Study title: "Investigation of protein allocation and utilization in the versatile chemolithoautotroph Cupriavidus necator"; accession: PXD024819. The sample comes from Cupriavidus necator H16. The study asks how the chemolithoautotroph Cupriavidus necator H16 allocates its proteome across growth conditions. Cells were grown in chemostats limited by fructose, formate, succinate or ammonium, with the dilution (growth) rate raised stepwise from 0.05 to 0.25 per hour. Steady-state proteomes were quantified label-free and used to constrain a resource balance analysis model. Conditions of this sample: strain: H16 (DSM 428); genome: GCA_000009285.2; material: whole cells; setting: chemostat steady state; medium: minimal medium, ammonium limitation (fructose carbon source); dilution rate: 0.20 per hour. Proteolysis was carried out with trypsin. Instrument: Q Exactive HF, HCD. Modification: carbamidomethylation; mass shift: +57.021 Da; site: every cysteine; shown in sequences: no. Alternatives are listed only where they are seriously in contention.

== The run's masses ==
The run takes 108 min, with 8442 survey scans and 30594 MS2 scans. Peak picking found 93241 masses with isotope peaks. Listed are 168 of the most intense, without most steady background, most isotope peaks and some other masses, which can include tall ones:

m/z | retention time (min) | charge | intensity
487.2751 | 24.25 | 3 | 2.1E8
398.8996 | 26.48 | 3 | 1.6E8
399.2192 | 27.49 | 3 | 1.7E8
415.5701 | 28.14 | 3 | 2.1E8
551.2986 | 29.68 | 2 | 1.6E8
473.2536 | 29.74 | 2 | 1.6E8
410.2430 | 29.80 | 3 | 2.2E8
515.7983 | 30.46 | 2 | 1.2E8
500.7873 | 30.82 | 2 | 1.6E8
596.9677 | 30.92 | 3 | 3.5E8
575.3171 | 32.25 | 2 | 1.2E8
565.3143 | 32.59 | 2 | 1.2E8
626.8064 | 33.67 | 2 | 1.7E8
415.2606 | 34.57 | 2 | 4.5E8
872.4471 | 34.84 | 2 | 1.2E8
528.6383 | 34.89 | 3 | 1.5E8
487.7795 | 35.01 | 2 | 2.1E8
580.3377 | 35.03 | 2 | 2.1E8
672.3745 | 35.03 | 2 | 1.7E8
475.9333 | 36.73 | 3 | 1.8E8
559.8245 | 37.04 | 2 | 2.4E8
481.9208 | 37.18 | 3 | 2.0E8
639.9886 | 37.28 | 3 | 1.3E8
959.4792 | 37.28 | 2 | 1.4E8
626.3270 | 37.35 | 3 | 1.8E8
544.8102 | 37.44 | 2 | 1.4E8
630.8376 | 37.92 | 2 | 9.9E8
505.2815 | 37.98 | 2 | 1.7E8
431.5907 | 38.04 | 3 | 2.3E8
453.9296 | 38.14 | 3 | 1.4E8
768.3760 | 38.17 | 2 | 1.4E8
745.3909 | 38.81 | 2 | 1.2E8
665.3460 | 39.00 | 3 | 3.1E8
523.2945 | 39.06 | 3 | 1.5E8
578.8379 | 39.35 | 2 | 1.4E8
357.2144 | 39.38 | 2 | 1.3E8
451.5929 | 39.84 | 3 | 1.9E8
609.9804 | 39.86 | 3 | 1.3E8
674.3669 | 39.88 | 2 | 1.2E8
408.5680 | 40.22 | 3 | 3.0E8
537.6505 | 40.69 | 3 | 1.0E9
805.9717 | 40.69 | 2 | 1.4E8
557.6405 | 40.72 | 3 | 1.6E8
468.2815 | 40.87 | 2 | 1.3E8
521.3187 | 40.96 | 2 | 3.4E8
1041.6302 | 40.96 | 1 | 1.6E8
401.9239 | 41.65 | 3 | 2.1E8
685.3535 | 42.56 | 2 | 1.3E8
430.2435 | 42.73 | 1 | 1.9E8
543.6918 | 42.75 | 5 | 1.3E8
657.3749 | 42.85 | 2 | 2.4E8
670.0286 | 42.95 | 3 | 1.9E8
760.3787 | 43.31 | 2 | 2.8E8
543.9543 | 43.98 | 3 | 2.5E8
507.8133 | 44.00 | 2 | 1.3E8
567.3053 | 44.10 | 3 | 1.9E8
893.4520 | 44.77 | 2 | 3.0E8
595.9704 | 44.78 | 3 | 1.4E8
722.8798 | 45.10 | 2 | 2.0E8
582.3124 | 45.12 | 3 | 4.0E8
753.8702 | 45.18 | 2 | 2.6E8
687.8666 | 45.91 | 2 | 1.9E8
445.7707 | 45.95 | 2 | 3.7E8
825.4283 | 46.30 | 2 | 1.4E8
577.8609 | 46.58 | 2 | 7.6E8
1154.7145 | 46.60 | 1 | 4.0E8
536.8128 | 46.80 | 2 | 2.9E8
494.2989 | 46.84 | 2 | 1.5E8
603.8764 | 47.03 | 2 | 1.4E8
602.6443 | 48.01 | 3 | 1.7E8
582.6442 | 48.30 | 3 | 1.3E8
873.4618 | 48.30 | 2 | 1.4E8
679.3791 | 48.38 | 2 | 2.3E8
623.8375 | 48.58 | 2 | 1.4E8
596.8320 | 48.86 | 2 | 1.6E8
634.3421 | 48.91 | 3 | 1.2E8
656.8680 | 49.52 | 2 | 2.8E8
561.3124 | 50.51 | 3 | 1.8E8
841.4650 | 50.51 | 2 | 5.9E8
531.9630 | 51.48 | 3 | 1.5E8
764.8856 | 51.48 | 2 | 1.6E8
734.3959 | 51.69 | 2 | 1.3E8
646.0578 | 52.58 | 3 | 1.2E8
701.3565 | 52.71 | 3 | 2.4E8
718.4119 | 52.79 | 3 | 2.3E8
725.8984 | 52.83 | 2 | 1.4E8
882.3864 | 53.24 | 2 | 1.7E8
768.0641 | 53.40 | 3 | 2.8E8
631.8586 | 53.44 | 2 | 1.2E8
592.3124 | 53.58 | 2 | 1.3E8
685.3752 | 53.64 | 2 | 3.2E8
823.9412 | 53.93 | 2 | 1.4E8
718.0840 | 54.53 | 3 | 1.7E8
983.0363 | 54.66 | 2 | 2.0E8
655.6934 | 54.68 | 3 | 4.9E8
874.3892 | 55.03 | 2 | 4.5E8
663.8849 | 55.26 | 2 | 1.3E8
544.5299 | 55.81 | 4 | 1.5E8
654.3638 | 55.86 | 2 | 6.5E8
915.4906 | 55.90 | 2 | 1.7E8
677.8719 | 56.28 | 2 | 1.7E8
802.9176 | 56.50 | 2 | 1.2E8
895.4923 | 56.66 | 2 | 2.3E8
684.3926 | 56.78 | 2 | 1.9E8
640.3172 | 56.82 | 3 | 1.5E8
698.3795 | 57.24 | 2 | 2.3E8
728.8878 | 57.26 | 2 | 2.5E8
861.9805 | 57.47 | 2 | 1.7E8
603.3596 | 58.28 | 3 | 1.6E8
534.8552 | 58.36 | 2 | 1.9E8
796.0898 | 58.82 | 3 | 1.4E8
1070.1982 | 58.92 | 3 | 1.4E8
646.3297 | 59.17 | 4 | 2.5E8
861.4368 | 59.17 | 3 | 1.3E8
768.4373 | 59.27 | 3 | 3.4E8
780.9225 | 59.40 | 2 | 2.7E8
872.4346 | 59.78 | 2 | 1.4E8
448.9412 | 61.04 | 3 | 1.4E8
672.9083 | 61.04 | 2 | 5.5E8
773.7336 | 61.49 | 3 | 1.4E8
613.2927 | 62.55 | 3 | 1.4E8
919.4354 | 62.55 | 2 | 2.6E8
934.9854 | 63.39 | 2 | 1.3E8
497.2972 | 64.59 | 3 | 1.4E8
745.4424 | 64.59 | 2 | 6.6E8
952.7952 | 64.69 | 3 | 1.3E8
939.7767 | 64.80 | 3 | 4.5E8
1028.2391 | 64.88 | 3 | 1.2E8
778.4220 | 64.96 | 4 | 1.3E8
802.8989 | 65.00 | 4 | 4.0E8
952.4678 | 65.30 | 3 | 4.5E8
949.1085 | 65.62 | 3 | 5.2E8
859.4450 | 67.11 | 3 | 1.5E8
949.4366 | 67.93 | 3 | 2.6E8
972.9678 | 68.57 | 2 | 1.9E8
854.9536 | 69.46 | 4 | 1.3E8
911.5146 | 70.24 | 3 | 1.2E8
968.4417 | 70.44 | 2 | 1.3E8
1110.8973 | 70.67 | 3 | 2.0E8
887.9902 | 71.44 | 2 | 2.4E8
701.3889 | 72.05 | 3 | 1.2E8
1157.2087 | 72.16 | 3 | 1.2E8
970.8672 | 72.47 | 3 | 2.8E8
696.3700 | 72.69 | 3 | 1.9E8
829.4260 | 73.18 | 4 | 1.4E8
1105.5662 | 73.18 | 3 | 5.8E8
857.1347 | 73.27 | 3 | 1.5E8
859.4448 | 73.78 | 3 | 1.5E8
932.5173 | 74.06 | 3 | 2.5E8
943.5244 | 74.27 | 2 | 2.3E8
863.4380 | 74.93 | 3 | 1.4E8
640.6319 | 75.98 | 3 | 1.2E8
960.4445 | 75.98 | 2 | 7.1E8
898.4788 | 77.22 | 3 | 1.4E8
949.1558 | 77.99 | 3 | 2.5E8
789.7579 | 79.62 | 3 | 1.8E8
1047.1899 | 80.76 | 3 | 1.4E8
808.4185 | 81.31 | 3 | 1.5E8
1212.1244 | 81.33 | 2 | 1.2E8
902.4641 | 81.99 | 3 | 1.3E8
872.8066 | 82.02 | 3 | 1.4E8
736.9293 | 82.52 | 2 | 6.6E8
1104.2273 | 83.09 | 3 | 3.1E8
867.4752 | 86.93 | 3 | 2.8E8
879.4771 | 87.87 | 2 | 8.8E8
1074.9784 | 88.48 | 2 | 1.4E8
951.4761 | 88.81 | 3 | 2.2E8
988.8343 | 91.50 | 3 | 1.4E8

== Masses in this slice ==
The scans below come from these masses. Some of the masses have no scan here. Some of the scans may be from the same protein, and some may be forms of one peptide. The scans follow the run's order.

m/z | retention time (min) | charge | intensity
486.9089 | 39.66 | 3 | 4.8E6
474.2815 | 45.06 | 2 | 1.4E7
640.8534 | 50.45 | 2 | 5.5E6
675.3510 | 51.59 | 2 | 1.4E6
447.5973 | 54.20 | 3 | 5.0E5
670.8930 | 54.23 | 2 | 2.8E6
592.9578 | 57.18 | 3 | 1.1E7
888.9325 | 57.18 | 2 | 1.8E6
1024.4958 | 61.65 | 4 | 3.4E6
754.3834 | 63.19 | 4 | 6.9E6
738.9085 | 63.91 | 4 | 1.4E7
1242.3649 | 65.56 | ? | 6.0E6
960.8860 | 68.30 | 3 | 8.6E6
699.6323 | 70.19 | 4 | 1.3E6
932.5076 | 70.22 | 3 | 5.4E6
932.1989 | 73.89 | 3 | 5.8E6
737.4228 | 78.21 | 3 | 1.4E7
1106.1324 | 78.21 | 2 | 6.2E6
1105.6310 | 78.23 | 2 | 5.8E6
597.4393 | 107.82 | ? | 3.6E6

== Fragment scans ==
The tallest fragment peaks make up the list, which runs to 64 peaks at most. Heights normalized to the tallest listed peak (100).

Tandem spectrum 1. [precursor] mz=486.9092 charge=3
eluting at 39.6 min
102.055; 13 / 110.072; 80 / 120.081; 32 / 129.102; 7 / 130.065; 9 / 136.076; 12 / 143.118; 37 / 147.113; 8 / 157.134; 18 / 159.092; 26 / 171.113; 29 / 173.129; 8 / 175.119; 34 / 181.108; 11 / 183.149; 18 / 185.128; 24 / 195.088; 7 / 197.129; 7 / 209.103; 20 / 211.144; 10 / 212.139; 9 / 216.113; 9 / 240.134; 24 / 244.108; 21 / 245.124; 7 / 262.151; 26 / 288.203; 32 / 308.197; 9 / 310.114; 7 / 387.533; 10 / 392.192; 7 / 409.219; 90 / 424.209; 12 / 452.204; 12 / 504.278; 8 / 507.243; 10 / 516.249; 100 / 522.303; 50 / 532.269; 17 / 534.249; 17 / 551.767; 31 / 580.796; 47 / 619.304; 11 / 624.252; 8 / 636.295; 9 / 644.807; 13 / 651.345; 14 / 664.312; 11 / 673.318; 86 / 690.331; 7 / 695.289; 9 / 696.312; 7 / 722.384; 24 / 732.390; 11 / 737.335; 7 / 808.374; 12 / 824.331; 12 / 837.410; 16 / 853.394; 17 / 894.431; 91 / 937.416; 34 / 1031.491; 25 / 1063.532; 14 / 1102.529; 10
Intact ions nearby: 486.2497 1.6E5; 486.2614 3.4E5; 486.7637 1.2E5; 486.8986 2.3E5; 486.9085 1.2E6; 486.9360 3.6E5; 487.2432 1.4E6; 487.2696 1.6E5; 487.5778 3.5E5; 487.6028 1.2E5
What it could be: {"LGWAHGDAEIFSR": 0.99}
Protein: Glutamate--tRNA ligase (gltX, Q0K926)
Ion assignments: 516.249 (y9(2+)), 894.431 (y8), 409.219 (y3), 673.318 (y12(2+)), 110.072 (H immonium), 522.303 (y4), 143.118 (a2), 175.119 (y1), 937.416 (b9), 120.081 (F immonium), 551.767 (y10(2+)), 171.113 (b2), 159.092 (W immonium), 262.151 (y2), 1031.491 (y9), 722.384 (y6), 244.108 (int(GW)), 209.103 (int(AH)), 837.410 (y7), 651.345 (y5), 102.055 (E immonium), 644.807 (y11(2+)), 452.204 (int(GWAH)), 808.374 (b8), 181.108 (int(AH-CO)), 664.312 (y12-H2O(2+)), 1102.529 (y10), 507.243 (y9-H2O(2+)), 216.113 (int(GW-CO)), 636.295 (y11-NH3(2+)), 245.124 (y2-NH3), 392.192 (y3-NH3), 737.335 (b7), 195.088 (int(HG)), 310.114 (int(HGD))

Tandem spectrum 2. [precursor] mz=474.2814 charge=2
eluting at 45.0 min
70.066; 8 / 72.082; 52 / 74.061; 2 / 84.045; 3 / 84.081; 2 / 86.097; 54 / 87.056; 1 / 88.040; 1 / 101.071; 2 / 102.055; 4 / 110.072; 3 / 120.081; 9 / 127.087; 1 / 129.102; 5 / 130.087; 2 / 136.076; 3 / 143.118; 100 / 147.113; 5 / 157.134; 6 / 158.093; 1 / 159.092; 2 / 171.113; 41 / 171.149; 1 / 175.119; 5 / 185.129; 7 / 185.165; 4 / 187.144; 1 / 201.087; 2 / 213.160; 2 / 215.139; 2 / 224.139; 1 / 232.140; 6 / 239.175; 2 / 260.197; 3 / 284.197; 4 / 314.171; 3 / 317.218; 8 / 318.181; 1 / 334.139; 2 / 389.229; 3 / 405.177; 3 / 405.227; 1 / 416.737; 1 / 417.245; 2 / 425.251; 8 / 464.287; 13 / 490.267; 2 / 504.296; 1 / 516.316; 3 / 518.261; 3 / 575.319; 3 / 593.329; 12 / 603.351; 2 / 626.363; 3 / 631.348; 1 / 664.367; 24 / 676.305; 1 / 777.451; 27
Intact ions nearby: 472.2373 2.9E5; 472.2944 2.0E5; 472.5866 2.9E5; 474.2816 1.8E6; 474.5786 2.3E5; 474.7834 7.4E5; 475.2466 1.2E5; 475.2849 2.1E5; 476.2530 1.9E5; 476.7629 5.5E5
What it could be: {"AVLAEFGLK": 0.99}
Protein: Glutamate--tRNA ligase (gltX, Q0K926)
Ion assignments: 143.118 (a2), 86.097 (L/I immonium), 72.082 (V immonium), 171.113 (b2), 777.451 (y7), 664.367 (y6), 464.287 (y4), 593.329 (y5), 120.081 (F immonium), 317.218 (y3), 185.129 (int(LA)), 157.134 (int(LA-CO)), 147.113 (y1), 129.102 (y1-H2O), 102.055 (E immonium), 284.197 (b3), 185.165 (int(VL-CO)), 260.197 (y2), 405.177 (int(AEFG)), 314.171 (int(LAE)), 389.229 (y7(2+)), 84.045 (E-H2O immonium), 575.319 (y5-H2O), 84.081 (K-NH3 immonium), 201.087 (int(AE)), 130.087 (y1-NH3), 213.160 (int(VL)), 334.139 (int(EFG)), 603.351 (a6), 318.181 (int(FGL)), 631.348 (b6)

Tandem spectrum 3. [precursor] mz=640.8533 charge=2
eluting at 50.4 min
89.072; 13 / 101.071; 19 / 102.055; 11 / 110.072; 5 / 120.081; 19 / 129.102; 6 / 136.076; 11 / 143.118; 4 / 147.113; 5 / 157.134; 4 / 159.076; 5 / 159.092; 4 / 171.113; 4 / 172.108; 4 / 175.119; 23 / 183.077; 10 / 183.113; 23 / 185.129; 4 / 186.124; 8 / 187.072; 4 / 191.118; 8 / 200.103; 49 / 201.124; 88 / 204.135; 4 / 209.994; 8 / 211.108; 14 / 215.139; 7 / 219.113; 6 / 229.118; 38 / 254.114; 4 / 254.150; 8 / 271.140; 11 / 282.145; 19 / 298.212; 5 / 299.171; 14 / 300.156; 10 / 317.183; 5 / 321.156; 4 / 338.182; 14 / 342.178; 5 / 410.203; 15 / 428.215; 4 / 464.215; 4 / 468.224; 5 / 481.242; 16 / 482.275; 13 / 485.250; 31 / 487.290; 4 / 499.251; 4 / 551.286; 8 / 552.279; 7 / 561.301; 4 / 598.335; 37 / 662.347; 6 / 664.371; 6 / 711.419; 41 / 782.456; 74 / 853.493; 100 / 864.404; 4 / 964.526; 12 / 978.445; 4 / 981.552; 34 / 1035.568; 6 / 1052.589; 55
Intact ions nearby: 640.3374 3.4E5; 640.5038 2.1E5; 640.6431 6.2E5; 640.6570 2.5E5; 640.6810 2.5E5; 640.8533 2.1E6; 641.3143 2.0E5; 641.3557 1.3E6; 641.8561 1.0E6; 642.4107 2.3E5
What it could be: {"EVAQAALLFYR": 0.99}
Protein: Glutamate--tRNA ligase (gltX, Q0K926)
Ion assignments: 853.493 (y7), 201.124 (a2), 782.456 (y6), 1052.589 (y9), 200.103 (int(AQ)), 711.419 (y5), 229.118 (b2), 598.335 (y4), 981.552 (y8), 485.250 (y3), 175.119 (y1), 282.145 (b3-H2O), 120.081 (F immonium), 101.071 (Q immonium), 481.242 (b5-H2O), 410.203 (b4-H2O), 338.182 (y2), 299.171 (int(VAQ)), 211.108 (b2-H2O), 964.526 (y8-NH3), 271.140 (int(AQA)), 136.076 (Y immonium), 102.055 (a1), 300.156 (b3), 552.279 (b6-H2O), 1035.568 (y9-NH3), 342.178 (int(AQAA)), 298.212 (int(ALL)), 468.224 (y3-NH3), 185.129 (int(AL)), 143.118 (int(VA-CO)), 321.156 (y2-NH3), 499.251 (b5), 157.134 (int(AL-CO)), 172.108 (int(AQ-CO)), 428.215 (b4), 171.113 (int(VA))

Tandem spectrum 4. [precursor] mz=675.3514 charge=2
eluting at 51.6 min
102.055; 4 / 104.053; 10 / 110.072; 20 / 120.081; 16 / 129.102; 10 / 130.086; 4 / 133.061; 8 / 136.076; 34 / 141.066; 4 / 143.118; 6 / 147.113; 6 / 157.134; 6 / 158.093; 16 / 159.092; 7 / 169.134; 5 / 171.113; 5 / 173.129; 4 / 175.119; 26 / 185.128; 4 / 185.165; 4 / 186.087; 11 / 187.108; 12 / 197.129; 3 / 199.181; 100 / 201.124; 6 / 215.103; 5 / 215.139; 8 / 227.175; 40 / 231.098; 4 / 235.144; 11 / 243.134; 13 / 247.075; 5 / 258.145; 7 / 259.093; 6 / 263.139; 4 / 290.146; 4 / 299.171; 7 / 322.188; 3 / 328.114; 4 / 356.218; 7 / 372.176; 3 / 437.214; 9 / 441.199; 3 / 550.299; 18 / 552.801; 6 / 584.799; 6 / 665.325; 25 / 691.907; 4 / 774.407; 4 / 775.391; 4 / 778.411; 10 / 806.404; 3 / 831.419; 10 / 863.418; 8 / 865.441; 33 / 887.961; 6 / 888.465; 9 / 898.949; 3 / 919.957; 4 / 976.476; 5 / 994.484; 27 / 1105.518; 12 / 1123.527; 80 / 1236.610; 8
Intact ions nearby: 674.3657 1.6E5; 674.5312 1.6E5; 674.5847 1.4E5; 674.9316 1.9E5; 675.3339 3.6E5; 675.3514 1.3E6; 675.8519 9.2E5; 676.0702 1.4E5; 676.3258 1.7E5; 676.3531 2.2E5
What it could be: {"IIEESIDLFDR": 0.99}
Protein: Uncharacterized protein (E6A55_16470, A0AAE5ZG27)
Ion assignments: 199.181 (a2), 1123.527 (y9), 227.175 (b2), 865.441 (y7), 994.484 (y8), 175.119 (y1), 665.325 (y5), 550.299 (y4), 120.081 (F immonium), 158.093 (y1-NH3), 243.134 (int(IE)), 1105.518 (y9-H2O), 778.411 (y6), 437.214 (y3), 1236.610 (y10), 215.139 (int(IE-CO)), 356.218 (b3), 201.124 (int(SI)), 259.093 (int(EE)), 976.476 (y8-H2O), 102.055 (E immonium), 173.129 (int(SI-CO)), 290.146 (y2), 231.098 (int(EE-CO)), 372.176 (int(IEE))

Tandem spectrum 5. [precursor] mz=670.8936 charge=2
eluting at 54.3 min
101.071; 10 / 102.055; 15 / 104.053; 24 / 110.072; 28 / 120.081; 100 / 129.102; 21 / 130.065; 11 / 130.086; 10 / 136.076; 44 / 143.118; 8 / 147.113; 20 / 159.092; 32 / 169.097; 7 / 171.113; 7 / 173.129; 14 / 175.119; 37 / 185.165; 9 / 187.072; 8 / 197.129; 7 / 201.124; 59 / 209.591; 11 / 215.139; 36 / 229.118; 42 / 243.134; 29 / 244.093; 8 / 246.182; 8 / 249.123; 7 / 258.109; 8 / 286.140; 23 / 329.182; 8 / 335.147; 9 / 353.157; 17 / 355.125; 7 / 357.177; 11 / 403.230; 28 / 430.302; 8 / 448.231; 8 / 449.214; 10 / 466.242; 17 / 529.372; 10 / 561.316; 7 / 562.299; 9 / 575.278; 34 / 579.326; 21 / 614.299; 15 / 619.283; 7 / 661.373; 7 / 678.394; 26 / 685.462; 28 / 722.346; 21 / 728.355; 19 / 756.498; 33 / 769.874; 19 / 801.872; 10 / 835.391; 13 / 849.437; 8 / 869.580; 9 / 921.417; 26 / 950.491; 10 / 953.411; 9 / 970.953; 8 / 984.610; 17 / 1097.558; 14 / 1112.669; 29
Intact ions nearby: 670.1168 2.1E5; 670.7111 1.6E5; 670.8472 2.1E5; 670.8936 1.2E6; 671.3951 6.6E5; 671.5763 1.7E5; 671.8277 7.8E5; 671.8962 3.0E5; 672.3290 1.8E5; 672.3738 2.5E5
What it could be: {"VEGADLAGVVALVK": 0.99}
Protein: Glutamate--tRNA ligase (gltX, Q0K926)
Ion assignments: 201.124 (a2), 229.118 (b2), 756.498 (y8), 1112.669 (y12), 685.462 (y7), 286.140 (b3), 129.102 (y1-H2O), 147.113 (y1), 984.610 (y10), 102.055 (E immonium), 357.177 (b4), 529.372 (y5), 130.086 (y1-NH3), 869.580 (y9), 430.302 (y4), 329.182 (a4), 258.109 (int(EGA)), 246.182 (y2), 244.093 (int(GAD))

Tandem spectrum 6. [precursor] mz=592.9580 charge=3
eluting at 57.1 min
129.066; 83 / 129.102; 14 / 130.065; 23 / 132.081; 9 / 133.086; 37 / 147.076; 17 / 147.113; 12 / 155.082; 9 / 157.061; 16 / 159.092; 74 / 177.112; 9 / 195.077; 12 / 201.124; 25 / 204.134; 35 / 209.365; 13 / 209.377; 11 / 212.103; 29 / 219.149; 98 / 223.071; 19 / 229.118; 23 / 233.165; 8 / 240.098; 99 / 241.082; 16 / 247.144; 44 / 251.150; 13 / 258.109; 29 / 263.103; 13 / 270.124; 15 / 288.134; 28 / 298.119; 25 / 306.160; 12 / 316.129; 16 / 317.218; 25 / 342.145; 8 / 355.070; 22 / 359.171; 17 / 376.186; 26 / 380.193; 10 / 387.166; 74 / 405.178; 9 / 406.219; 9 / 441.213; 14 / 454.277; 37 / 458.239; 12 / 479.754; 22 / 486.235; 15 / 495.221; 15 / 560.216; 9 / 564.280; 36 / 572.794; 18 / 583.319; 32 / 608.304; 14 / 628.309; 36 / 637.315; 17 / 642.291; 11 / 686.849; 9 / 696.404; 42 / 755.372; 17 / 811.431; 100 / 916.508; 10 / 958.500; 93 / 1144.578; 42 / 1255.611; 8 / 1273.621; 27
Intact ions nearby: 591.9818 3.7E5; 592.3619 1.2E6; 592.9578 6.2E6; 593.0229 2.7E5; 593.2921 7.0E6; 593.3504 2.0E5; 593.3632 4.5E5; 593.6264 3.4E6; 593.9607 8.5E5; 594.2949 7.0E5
What it could be: {"EQFVEWFDLEHLGK": 0.99}
Protein: Glutamate--tRNA ligase (gltX, Q0K926)
Ion assignments: 811.431 (y7), 240.098 (b2-H2O), 219.149 (int(FV-CO)), 958.500 (y8), 159.092 (W immonium), 387.166 (b3-H2O), 247.144 (int(FV)), 1144.578 (y9), 696.404 (y6), 454.277 (y4), 628.309 (y10-H2O(2+)), 564.280 (y9-NH3(2+)), 204.134 (y2), 583.319 (y5), 258.109 (b2), 288.134 (int(EW-CO)), 1273.621 (y10), 376.186 (int(FVE)), 201.124 (int(VE-CO)), 298.119 (int(EW-H2O)), 317.218 (y3), 229.118 (int(VE)), 479.754 (y8(2+)), 572.794 (y9(2+)), 637.315 (y10(2+)), 316.129 (int(EW)), 241.082 (b2-NH3), 486.235 (b4-H2O), 495.221 (int(DLEH)), 129.102 (y1-H2O), 251.150 (int(HL)), 263.103 (int(FD)), 147.113 (y1), 380.193 (int(LEH)), 405.178 (b3), 686.849 (y11(2+)), 406.219 (y7(2+)), 1255.611 (y10-H2O)

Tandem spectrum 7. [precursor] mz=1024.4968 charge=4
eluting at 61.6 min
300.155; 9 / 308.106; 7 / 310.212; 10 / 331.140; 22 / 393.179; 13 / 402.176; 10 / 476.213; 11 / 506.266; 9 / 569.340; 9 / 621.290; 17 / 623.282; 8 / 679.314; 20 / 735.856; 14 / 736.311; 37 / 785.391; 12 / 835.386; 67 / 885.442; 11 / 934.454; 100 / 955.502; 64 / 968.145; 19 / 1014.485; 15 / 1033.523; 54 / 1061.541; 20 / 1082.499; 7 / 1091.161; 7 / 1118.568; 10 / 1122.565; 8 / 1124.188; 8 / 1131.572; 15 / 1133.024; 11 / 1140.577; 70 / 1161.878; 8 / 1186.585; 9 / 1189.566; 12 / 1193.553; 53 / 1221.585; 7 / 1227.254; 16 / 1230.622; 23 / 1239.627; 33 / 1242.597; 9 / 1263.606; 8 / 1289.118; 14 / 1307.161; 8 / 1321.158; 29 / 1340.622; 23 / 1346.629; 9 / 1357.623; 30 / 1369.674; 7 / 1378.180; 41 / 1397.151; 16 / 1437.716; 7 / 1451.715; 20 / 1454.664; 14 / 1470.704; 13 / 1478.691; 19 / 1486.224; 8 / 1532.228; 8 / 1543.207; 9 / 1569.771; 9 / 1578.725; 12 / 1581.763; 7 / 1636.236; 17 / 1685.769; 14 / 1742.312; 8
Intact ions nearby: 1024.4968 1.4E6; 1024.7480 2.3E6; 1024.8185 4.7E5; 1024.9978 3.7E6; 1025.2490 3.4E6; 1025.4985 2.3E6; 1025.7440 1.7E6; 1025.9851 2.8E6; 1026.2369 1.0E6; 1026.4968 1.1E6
What it could be: {"GRIEISNDELDDLVIARPDGTPTYNFCVVVDDLDMK": 0.99}
Protein: Glutamate--tRNA ligase (gltX, Q0K926)
Ion assignments: 934.454 (y8), 1140.577 (b21(2+)), 835.386 (y7), 955.502 (b17(2+)), 1033.523 (y9), 1193.553 (y10), 1378.180 (b25(2+)), 736.311 (y6), 1239.627 (b23(2+)), 1357.623 (b12), 1321.158 (b24(2+)), 1230.622 (b23-H2O(2+)), 1340.622 (y11), 679.314 (b12(2+)), 1061.541 (b19(2+)), 1451.715 (b26(2+)), 968.145 (b26(3+)), 621.290 (y5), 1131.572 (b21-H2O(2+)), 1014.485 (b9), 1454.664 (y12), 735.856 (b13(2+)), 1470.704 (b13), 393.179 (y3), 785.391 (b14(2+)), 476.213 (int(PTYN)), 885.442 (b8), 1569.771 (b14), 506.266 (y4), 300.155 (int(TPT)), 569.340 (b5), 1242.597 (b11), 1263.606 (y22(2+)), 623.282 (int(PTYNF)), 308.106 (int(FC)), 1369.674 (y24(2+))

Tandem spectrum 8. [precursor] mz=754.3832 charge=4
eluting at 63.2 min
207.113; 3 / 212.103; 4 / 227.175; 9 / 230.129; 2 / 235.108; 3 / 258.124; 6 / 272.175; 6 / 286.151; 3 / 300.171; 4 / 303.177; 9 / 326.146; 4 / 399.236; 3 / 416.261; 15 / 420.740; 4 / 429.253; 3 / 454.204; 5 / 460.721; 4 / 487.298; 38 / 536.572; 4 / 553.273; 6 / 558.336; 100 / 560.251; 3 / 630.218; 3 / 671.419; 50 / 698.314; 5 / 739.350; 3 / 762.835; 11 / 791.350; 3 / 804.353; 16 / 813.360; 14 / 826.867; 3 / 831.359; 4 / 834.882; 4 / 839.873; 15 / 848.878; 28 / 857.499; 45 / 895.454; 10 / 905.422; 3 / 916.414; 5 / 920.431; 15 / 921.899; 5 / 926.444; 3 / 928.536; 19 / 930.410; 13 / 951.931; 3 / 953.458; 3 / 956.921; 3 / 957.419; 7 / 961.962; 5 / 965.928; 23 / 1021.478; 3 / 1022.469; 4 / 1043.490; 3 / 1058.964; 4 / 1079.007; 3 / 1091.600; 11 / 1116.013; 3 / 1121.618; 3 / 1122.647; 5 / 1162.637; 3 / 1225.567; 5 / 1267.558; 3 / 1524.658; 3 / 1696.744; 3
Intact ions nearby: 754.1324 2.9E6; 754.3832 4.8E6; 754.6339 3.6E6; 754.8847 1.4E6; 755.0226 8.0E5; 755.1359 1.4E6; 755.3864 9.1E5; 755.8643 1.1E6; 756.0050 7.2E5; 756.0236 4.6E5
What it could be: unidentified

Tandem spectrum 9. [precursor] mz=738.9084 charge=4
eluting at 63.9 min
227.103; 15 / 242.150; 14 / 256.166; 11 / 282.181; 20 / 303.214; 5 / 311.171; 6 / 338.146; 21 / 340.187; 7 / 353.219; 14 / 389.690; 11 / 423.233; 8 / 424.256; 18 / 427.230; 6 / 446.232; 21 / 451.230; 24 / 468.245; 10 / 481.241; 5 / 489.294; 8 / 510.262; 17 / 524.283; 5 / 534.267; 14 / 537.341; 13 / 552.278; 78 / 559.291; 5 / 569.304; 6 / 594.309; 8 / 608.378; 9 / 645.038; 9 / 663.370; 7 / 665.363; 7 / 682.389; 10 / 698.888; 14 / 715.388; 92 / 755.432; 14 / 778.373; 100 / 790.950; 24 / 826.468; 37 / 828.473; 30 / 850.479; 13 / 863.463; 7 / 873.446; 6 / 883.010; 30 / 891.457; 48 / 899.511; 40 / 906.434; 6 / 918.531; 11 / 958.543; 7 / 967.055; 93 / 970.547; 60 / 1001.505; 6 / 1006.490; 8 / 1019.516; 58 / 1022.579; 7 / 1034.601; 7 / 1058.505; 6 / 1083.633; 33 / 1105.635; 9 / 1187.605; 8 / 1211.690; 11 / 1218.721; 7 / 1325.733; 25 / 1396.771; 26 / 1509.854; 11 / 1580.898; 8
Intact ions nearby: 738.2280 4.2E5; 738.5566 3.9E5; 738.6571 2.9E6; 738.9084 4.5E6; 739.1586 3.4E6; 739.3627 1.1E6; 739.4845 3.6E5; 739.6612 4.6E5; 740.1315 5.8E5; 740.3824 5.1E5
What it could be: {"AEHLTPEIQPALAALANQLAALPEWKR as its M+1 isotope": 0.99}
Protein: Glutamate--tRNA ligase (gltX, Q0K926)
Ion assignments: 778.373 (b7), 967.055 (y18(2+)), 715.388 (y5), 552.278 (b5), 970.547 (y8), 1019.516 (b9), 891.457 (b8), 899.511 (y7), 826.468 (y15(2+)), 1083.633 (y9), 828.473 (y6), 883.010 (y16(2+)), 1396.771 (y12), 1325.733 (y11), 451.230 (b4), 790.950 (y14(2+)), 446.232 (b8(2+)), 338.146 (b3), 282.181 (int(PAL)), 424.256 (int(PALAA)), 510.262 (b9(2+)), 227.103 (int(PE)), 755.432 (y13(2+)), 353.219 (int(PALA)), 698.888 (y12(2+)), 534.267 (b5-H2O), 242.150 (int(IQ)), 537.341 (int(PALAAL)), 256.166 (int(ALA)), 1211.690 (y10), 389.690 (b7(2+)), 1509.854 (y13), 918.531 (y17(2+)), 468.245 (int(PEIQ)), 645.038 (y18(3+)), 489.294 (y3), 1187.605 (b11), 594.309 (b11(2+)), 423.233 (a4), 1580.898 (y14), 863.463 (a8), 1022.579 (y19-NH3(2+)), 663.370 (y11(2+)), 340.187 (int(PEI)), 958.543 (y18-NH3(2+)), 1001.505 (b9-H2O), 873.446 (b8-H2O), 427.230 (int(LANQ)), 524.283 (a5), 481.241 (int(EHLT)), 303.214 (y2)

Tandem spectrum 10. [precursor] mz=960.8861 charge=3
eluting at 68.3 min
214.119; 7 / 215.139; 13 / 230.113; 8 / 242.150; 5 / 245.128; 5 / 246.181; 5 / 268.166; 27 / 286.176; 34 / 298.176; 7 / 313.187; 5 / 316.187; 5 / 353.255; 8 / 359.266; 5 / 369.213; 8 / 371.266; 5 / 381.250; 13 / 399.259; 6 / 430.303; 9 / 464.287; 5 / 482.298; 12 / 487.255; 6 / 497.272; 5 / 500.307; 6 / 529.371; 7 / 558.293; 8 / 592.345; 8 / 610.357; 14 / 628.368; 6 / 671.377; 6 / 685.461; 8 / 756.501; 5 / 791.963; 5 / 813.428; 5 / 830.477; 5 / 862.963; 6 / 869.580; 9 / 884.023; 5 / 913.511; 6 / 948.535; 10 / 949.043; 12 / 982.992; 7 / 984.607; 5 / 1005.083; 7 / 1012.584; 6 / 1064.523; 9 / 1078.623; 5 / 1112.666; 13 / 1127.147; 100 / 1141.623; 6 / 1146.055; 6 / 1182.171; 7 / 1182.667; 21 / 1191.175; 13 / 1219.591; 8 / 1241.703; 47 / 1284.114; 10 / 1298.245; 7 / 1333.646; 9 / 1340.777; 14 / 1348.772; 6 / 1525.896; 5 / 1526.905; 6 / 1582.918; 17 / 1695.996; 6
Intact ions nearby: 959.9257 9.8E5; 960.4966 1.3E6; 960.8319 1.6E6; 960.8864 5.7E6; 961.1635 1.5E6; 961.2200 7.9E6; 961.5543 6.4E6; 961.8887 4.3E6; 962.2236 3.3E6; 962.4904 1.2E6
Compared with scan 5, this peptide measures about 1539.86 Da heavier. Recurring here: scan 5's y2, y4, y5, y7, y8, y9, y10 and y12.
What it could be: {"LATLTQPFIEALGGKVEGADLAGVVALVK": 0.99}
Protein: Glutamate--tRNA ligase (gltX, Q0K926)
Ion assignments: 1127.147 (y23(2+)), 1241.703 (y13), 286.176 (b3), 268.166 (b3-H2O), 1182.667 (y24-NH3(2+)), 1582.918 (y17), 1340.777 (y14), 610.357 (b6-H2O), 215.139 (int(TL)), 381.250 (b4-H2O), 1112.666 (y12), 1191.175 (y24(2+)), 949.043 (y20(2+)+i), 482.298 (b5-H2O), 948.535 (y20(2+)), 430.303 (y4), 869.580 (y9), 558.293 (int(PFIEA)), 685.461 (y7), 230.113 (int(TQ)), 529.371 (y5), 298.176 (int(TLT-H2O)), 1005.083 (y21(2+)), 1298.245 (y26(2+)), 1182.171 (y24-H2O(2+)), 913.511 (b18(2+)), 487.255 (int(PFIE)), 628.368 (b6), 500.307 (b5), 671.377 (int(PFIEAL)), 399.259 (b4), 1348.772 (y27(2+)), 1695.996 (y18), 1526.905 (y16+i), 984.607 (y10), 245.128 (int(PF)), 246.181 (y2), 1078.623 (y22(2+)), 371.266 (a4), 316.187 (int(TLT)), 1525.896 (y16), 756.501 (y8), 242.150 (int(ALG)), 791.963 (y17(2+)), 359.266 (y3), 884.023 (y19(2+))

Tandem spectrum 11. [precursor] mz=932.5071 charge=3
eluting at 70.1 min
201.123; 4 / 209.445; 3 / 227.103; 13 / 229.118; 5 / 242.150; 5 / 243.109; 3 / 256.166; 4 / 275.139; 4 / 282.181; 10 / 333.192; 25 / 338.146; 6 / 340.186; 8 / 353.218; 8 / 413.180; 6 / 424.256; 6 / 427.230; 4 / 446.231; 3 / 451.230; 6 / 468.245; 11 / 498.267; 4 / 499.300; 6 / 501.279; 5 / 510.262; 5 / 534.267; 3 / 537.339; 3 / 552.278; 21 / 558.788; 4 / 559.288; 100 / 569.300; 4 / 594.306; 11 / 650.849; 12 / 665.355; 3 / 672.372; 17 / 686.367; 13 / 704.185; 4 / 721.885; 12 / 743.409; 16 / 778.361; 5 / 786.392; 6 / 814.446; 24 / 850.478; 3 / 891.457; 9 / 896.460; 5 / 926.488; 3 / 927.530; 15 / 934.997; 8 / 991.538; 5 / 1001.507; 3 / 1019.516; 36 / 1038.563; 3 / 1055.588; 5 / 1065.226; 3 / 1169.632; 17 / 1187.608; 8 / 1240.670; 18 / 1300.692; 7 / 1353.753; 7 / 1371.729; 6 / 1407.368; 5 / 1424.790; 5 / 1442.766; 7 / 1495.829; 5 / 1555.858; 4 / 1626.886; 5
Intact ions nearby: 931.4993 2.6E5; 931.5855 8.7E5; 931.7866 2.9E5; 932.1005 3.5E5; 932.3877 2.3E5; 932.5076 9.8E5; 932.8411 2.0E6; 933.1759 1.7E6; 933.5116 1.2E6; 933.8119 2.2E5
What it could be: {"AEHLTPEIQPALAALANQLAALPEWK": 0.99}
Protein: Glutamate--tRNA ligase (gltX, Q0K926)
Ion assignments: 559.288 (y4), 1019.516 (b9), 333.192 (y2), 814.446 (y7), 552.278 (b5), 1240.670 (y11), 1169.632 (y10), 672.372 (y5), 743.409 (y6), 927.530 (y8), 686.367 (b13(2+)), 227.103 (int(PE)), 721.885 (b14(2+)), 650.849 (b12(2+)), 594.306 (b11(2+)), 468.245 (int(PEIQ)), 282.181 (int(PAL)), 891.457 (b8), 934.997 (b18(2+)), 353.218 (int(PALA)), 1187.608 (b11), 340.186 (int(PEI)), 1353.753 (y12), 1300.692 (b12), 1442.766 (b14), 1371.729 (b13), 413.180 (int(PEW)), 338.146 (b3), 424.256 (int(PALAA)), 451.230 (b4), 1424.790 (y13), 510.262 (b9(2+)), 1495.829 (y14), 1055.588 (y9), 242.150 (int(IQ)), 991.538 (b19(2+)), 1626.886 (b16), 1555.858 (b15), 427.230 (int(LANQ)), 558.788 (b10(2+)), 256.166 (int(ALA)), 243.109 (int(NQ)), 1001.507 (b9-H2O), 534.267 (b5-H2O), 1038.563 (y9-NH3), 446.231 (b8(2+)), 537.339 (int(PALAAL))

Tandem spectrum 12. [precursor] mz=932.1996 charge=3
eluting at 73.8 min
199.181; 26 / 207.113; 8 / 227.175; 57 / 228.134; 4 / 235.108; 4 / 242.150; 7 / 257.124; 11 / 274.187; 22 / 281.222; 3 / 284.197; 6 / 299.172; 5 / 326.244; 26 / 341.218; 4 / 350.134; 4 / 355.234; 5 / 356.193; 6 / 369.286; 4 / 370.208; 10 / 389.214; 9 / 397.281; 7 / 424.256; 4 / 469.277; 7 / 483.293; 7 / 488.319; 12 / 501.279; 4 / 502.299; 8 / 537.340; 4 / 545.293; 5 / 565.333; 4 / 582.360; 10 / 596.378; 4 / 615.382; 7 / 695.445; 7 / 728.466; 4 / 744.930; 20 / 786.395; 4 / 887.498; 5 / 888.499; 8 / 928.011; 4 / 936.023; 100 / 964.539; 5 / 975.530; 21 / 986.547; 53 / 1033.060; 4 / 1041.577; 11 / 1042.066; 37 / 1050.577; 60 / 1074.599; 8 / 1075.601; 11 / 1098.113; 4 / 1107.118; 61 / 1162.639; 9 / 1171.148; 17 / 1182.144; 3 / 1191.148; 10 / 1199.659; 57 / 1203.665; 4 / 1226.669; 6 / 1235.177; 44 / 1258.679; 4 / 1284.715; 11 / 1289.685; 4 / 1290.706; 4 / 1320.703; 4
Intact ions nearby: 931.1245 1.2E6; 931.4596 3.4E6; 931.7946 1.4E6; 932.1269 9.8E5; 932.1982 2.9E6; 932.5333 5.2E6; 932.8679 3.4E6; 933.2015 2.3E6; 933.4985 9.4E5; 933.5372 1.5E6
What it could be: {"LLVAGQLQTPGIDAVLELFGRDTVLR": 0.90}
Protein: Glutamate--tRNA ligase (gltX, Q0K926)
Ion assignments: 936.023 (y17(2+)), 1107.118 (y20(2+)), 1050.577 (y19(2+)), 1199.659 (y22(2+)), 227.175 (b2), 986.547 (y18(2+)), 1235.177 (y23(2+)), 1042.066 (y19-NH3(2+)), 199.181 (a2), 326.244 (b3), 744.930 (y13(2+)), 1171.148 (y21(2+)), 488.319 (y4), 257.124 (int(AGQ)), 1041.577 (y19-H2O(2+)), 1284.715 (y24(2+)), 370.208 (int(QLQ)), 582.360 (b6), 1191.148 (y22-NH3(2+)), 1162.639 (y21-NH3(2+)), 242.150 (int(QL)), 695.445 (b7), 397.281 (b4), 1226.669 (y23-NH3(2+)), 356.193 (int(VAGQ)), 284.197 (int(LVA)), 887.498 (y16(2+)), 299.172 (int(GQL)), 1098.113 (y20-H2O(2+)), 341.218 (int(LVAG)), 369.286 (a4), 228.134 (int(VAG)), 565.333 (b6-NH3)

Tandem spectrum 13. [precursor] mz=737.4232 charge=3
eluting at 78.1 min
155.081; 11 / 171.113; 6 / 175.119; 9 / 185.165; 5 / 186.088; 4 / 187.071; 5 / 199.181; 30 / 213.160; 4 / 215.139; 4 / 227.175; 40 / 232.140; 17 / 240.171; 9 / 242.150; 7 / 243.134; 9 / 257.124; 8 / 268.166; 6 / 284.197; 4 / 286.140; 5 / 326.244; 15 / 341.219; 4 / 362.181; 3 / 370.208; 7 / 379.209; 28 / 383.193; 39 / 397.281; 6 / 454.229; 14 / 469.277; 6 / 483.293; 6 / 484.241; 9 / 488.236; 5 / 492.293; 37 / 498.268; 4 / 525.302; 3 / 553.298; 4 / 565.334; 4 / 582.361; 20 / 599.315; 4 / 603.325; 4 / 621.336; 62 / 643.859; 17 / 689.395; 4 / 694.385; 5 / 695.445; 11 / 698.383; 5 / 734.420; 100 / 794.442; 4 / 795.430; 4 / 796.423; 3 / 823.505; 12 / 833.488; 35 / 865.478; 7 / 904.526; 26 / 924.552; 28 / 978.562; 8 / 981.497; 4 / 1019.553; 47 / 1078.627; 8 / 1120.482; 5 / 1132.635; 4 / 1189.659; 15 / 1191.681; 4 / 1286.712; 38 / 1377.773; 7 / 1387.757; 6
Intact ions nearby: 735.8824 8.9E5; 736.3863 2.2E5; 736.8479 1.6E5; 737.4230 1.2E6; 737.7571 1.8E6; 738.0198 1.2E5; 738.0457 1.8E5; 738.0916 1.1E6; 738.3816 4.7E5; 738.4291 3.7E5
Against scan 12, the neutral mass is about 584.33 Da lighter. Shared peaks include that scan's b2, b3, b4, b6 and b7. Shifted by that mass, divided by the ion's charge: scan 12's y17(2+) to 643.859 (y12(2+) here), y18(2+) to 694.385 (y13(2+) here).
What it could be: {"LLVAGQLQTPGIDAVLELFGR": 0.99}
Protein: Glutamate--tRNA ligase (gltX, Q0K926)
Ion assignments: 734.420 (y6), 621.336 (y5), 1019.553 (y9), 227.175 (b2), 383.193 (int(PGID)), 1286.712 (y12), 492.293 (y4), 833.488 (y7), 199.181 (a2), 924.552 (b9), 379.209 (y3), 904.526 (y8), 582.361 (b6), 643.859 (y12(2+)), 232.140 (y2), 326.244 (b3), 1189.659 (y11), 454.229 (int(PGIDA)), 823.505 (b8), 155.081 (int(PG)), 695.445 (b7), 175.119 (y1), 243.134 (int(LE)), 1078.627 (b11), 257.124 (int(AGQ)), 370.208 (int(QLQ)), 1377.773 (b14), 242.150 (int(QL)), 268.166 (int(PGI)), 171.113 (int(VA)), 1387.757 (y13), 397.281 (b4), 694.385 (y13(2+)), 286.140 (int(GID)), 185.165 (int(LV-CO)), 187.071 (int(DA)), 341.219 (int(LVAG)), 1132.635 (y10), 603.325 (y5-H2O), 215.139 (int(LE-CO)), 553.298 (int(PGIDAV)), 213.160 (int(LV)), 186.088 (int(GQ)), 284.197 (int(LVA)), 565.334 (b6-NH3), 362.181 (y3-NH3)

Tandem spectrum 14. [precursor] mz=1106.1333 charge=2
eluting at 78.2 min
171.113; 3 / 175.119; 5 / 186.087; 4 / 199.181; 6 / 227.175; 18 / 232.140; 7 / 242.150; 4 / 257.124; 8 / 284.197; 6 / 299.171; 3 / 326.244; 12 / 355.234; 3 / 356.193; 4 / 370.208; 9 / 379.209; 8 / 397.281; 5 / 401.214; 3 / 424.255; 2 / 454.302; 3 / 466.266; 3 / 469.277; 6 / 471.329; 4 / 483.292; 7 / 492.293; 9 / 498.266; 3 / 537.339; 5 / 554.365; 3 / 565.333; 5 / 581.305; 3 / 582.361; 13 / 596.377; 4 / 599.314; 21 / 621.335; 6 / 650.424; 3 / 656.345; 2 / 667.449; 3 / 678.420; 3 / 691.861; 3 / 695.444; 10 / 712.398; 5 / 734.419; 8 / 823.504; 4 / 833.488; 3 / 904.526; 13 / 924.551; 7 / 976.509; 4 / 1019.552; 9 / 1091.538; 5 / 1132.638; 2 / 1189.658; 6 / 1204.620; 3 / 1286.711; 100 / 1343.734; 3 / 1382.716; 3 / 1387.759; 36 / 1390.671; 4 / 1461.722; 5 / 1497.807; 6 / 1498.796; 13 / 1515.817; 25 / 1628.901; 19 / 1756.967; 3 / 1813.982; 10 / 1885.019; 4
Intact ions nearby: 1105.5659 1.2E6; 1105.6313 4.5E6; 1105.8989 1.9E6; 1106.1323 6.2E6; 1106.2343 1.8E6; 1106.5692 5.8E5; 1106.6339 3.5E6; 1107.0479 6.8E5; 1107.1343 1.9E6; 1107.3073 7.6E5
What it could be: {"LLVAGQLQTPGIDAVLELFGR as its M+1 isotope": 0.99}
Protein: Glutamate--tRNA ligase (gltX, Q0K926)
Ion assignments: 1286.711 (y12), 1387.759 (y13), 1515.817 (y14), 1628.901 (y15), 227.175 (b2), 1498.796 (y14-NH3), 582.361 (b6), 904.526 (y8), 326.244 (b3), 1813.982 (y17), 695.444 (b7), 1019.552 (y9), 370.208 (int(QLQ)), 492.293 (y4), 734.419 (y6), 257.124 (int(AGQ)), 379.209 (y3), 232.140 (y2), 924.551 (b9), 1189.658 (y11), 1497.807 (y14-H2O), 284.197 (int(LVA)), 621.335 (y5), 199.181 (a2), 565.333 (b6-NH3), 397.281 (b4), 175.119 (y1), 1885.019 (y18), 823.504 (b8), 242.150 (int(QL)), 186.087 (int(GQ)), 356.193 (int(VAGQ)), 833.488 (y7), 171.113 (int(VA)), 1756.967 (y16), 299.171 (int(GQL)), 554.365 (a6), 678.420 (b7-NH3), 454.302 (b5), 667.449 (a7), 1132.638 (y10)

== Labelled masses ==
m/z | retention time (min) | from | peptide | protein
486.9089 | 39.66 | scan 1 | LGWAHGDAEIFSR | gltX
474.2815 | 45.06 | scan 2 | AVLAEFGLK | gltX
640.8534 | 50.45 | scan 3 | EVAQAALLFYR | gltX
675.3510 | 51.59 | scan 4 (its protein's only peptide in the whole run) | IIEESIDLFDR | Uncharacterized protein (A0AAE5ZG27) (rests on one peptide)
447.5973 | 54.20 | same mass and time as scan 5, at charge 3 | VEGADLAGVVALVK | gltX
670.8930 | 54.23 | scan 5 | VEGADLAGVVALVK | gltX
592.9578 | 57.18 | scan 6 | EQFVEWFDLEHLGK | gltX
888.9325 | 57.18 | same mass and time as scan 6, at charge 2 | EQFVEWFDLEHLGK | gltX
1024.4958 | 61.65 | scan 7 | GRIEISNDELDDLVIARPDGTPTYNFCVVVDDLDMK | gltX
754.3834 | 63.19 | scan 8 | unlabelled | -
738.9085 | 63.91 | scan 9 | AEHLTPEIQPALAALANQLAALPEWKR as its M+1 isotope | gltX
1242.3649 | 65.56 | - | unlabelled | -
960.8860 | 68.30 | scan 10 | LATLTQPFIEALGGKVEGADLAGVVALVK | gltX
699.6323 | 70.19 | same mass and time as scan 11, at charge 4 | AEHLTPEIQPALAALANQLAALPEWK | gltX
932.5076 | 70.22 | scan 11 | AEHLTPEIQPALAALANQLAALPEWK | gltX
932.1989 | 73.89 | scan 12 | LLVAGQLQTPGIDAVLELFGRDTVLR | gltX
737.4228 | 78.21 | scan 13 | LLVAGQLQTPGIDAVLELFGR | gltX
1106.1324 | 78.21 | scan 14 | LLVAGQLQTPGIDAVLELFGR as its M+1 isotope | gltX
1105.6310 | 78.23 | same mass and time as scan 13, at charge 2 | LLVAGQLQTPGIDAVLELFGR | gltX
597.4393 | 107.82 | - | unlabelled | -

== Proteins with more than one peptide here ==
- Scans 1, 2, 3, 5, 6, 7, 9, 10, 11, 12, 13 and 14: 11 peptides of Glutamate--tRNA ligase (gltX, Q0K926). These scans cover residues 164-199, 273-299, 325-353, 361-371, 382-408, 417-425 and 435-460 of its 466 residues.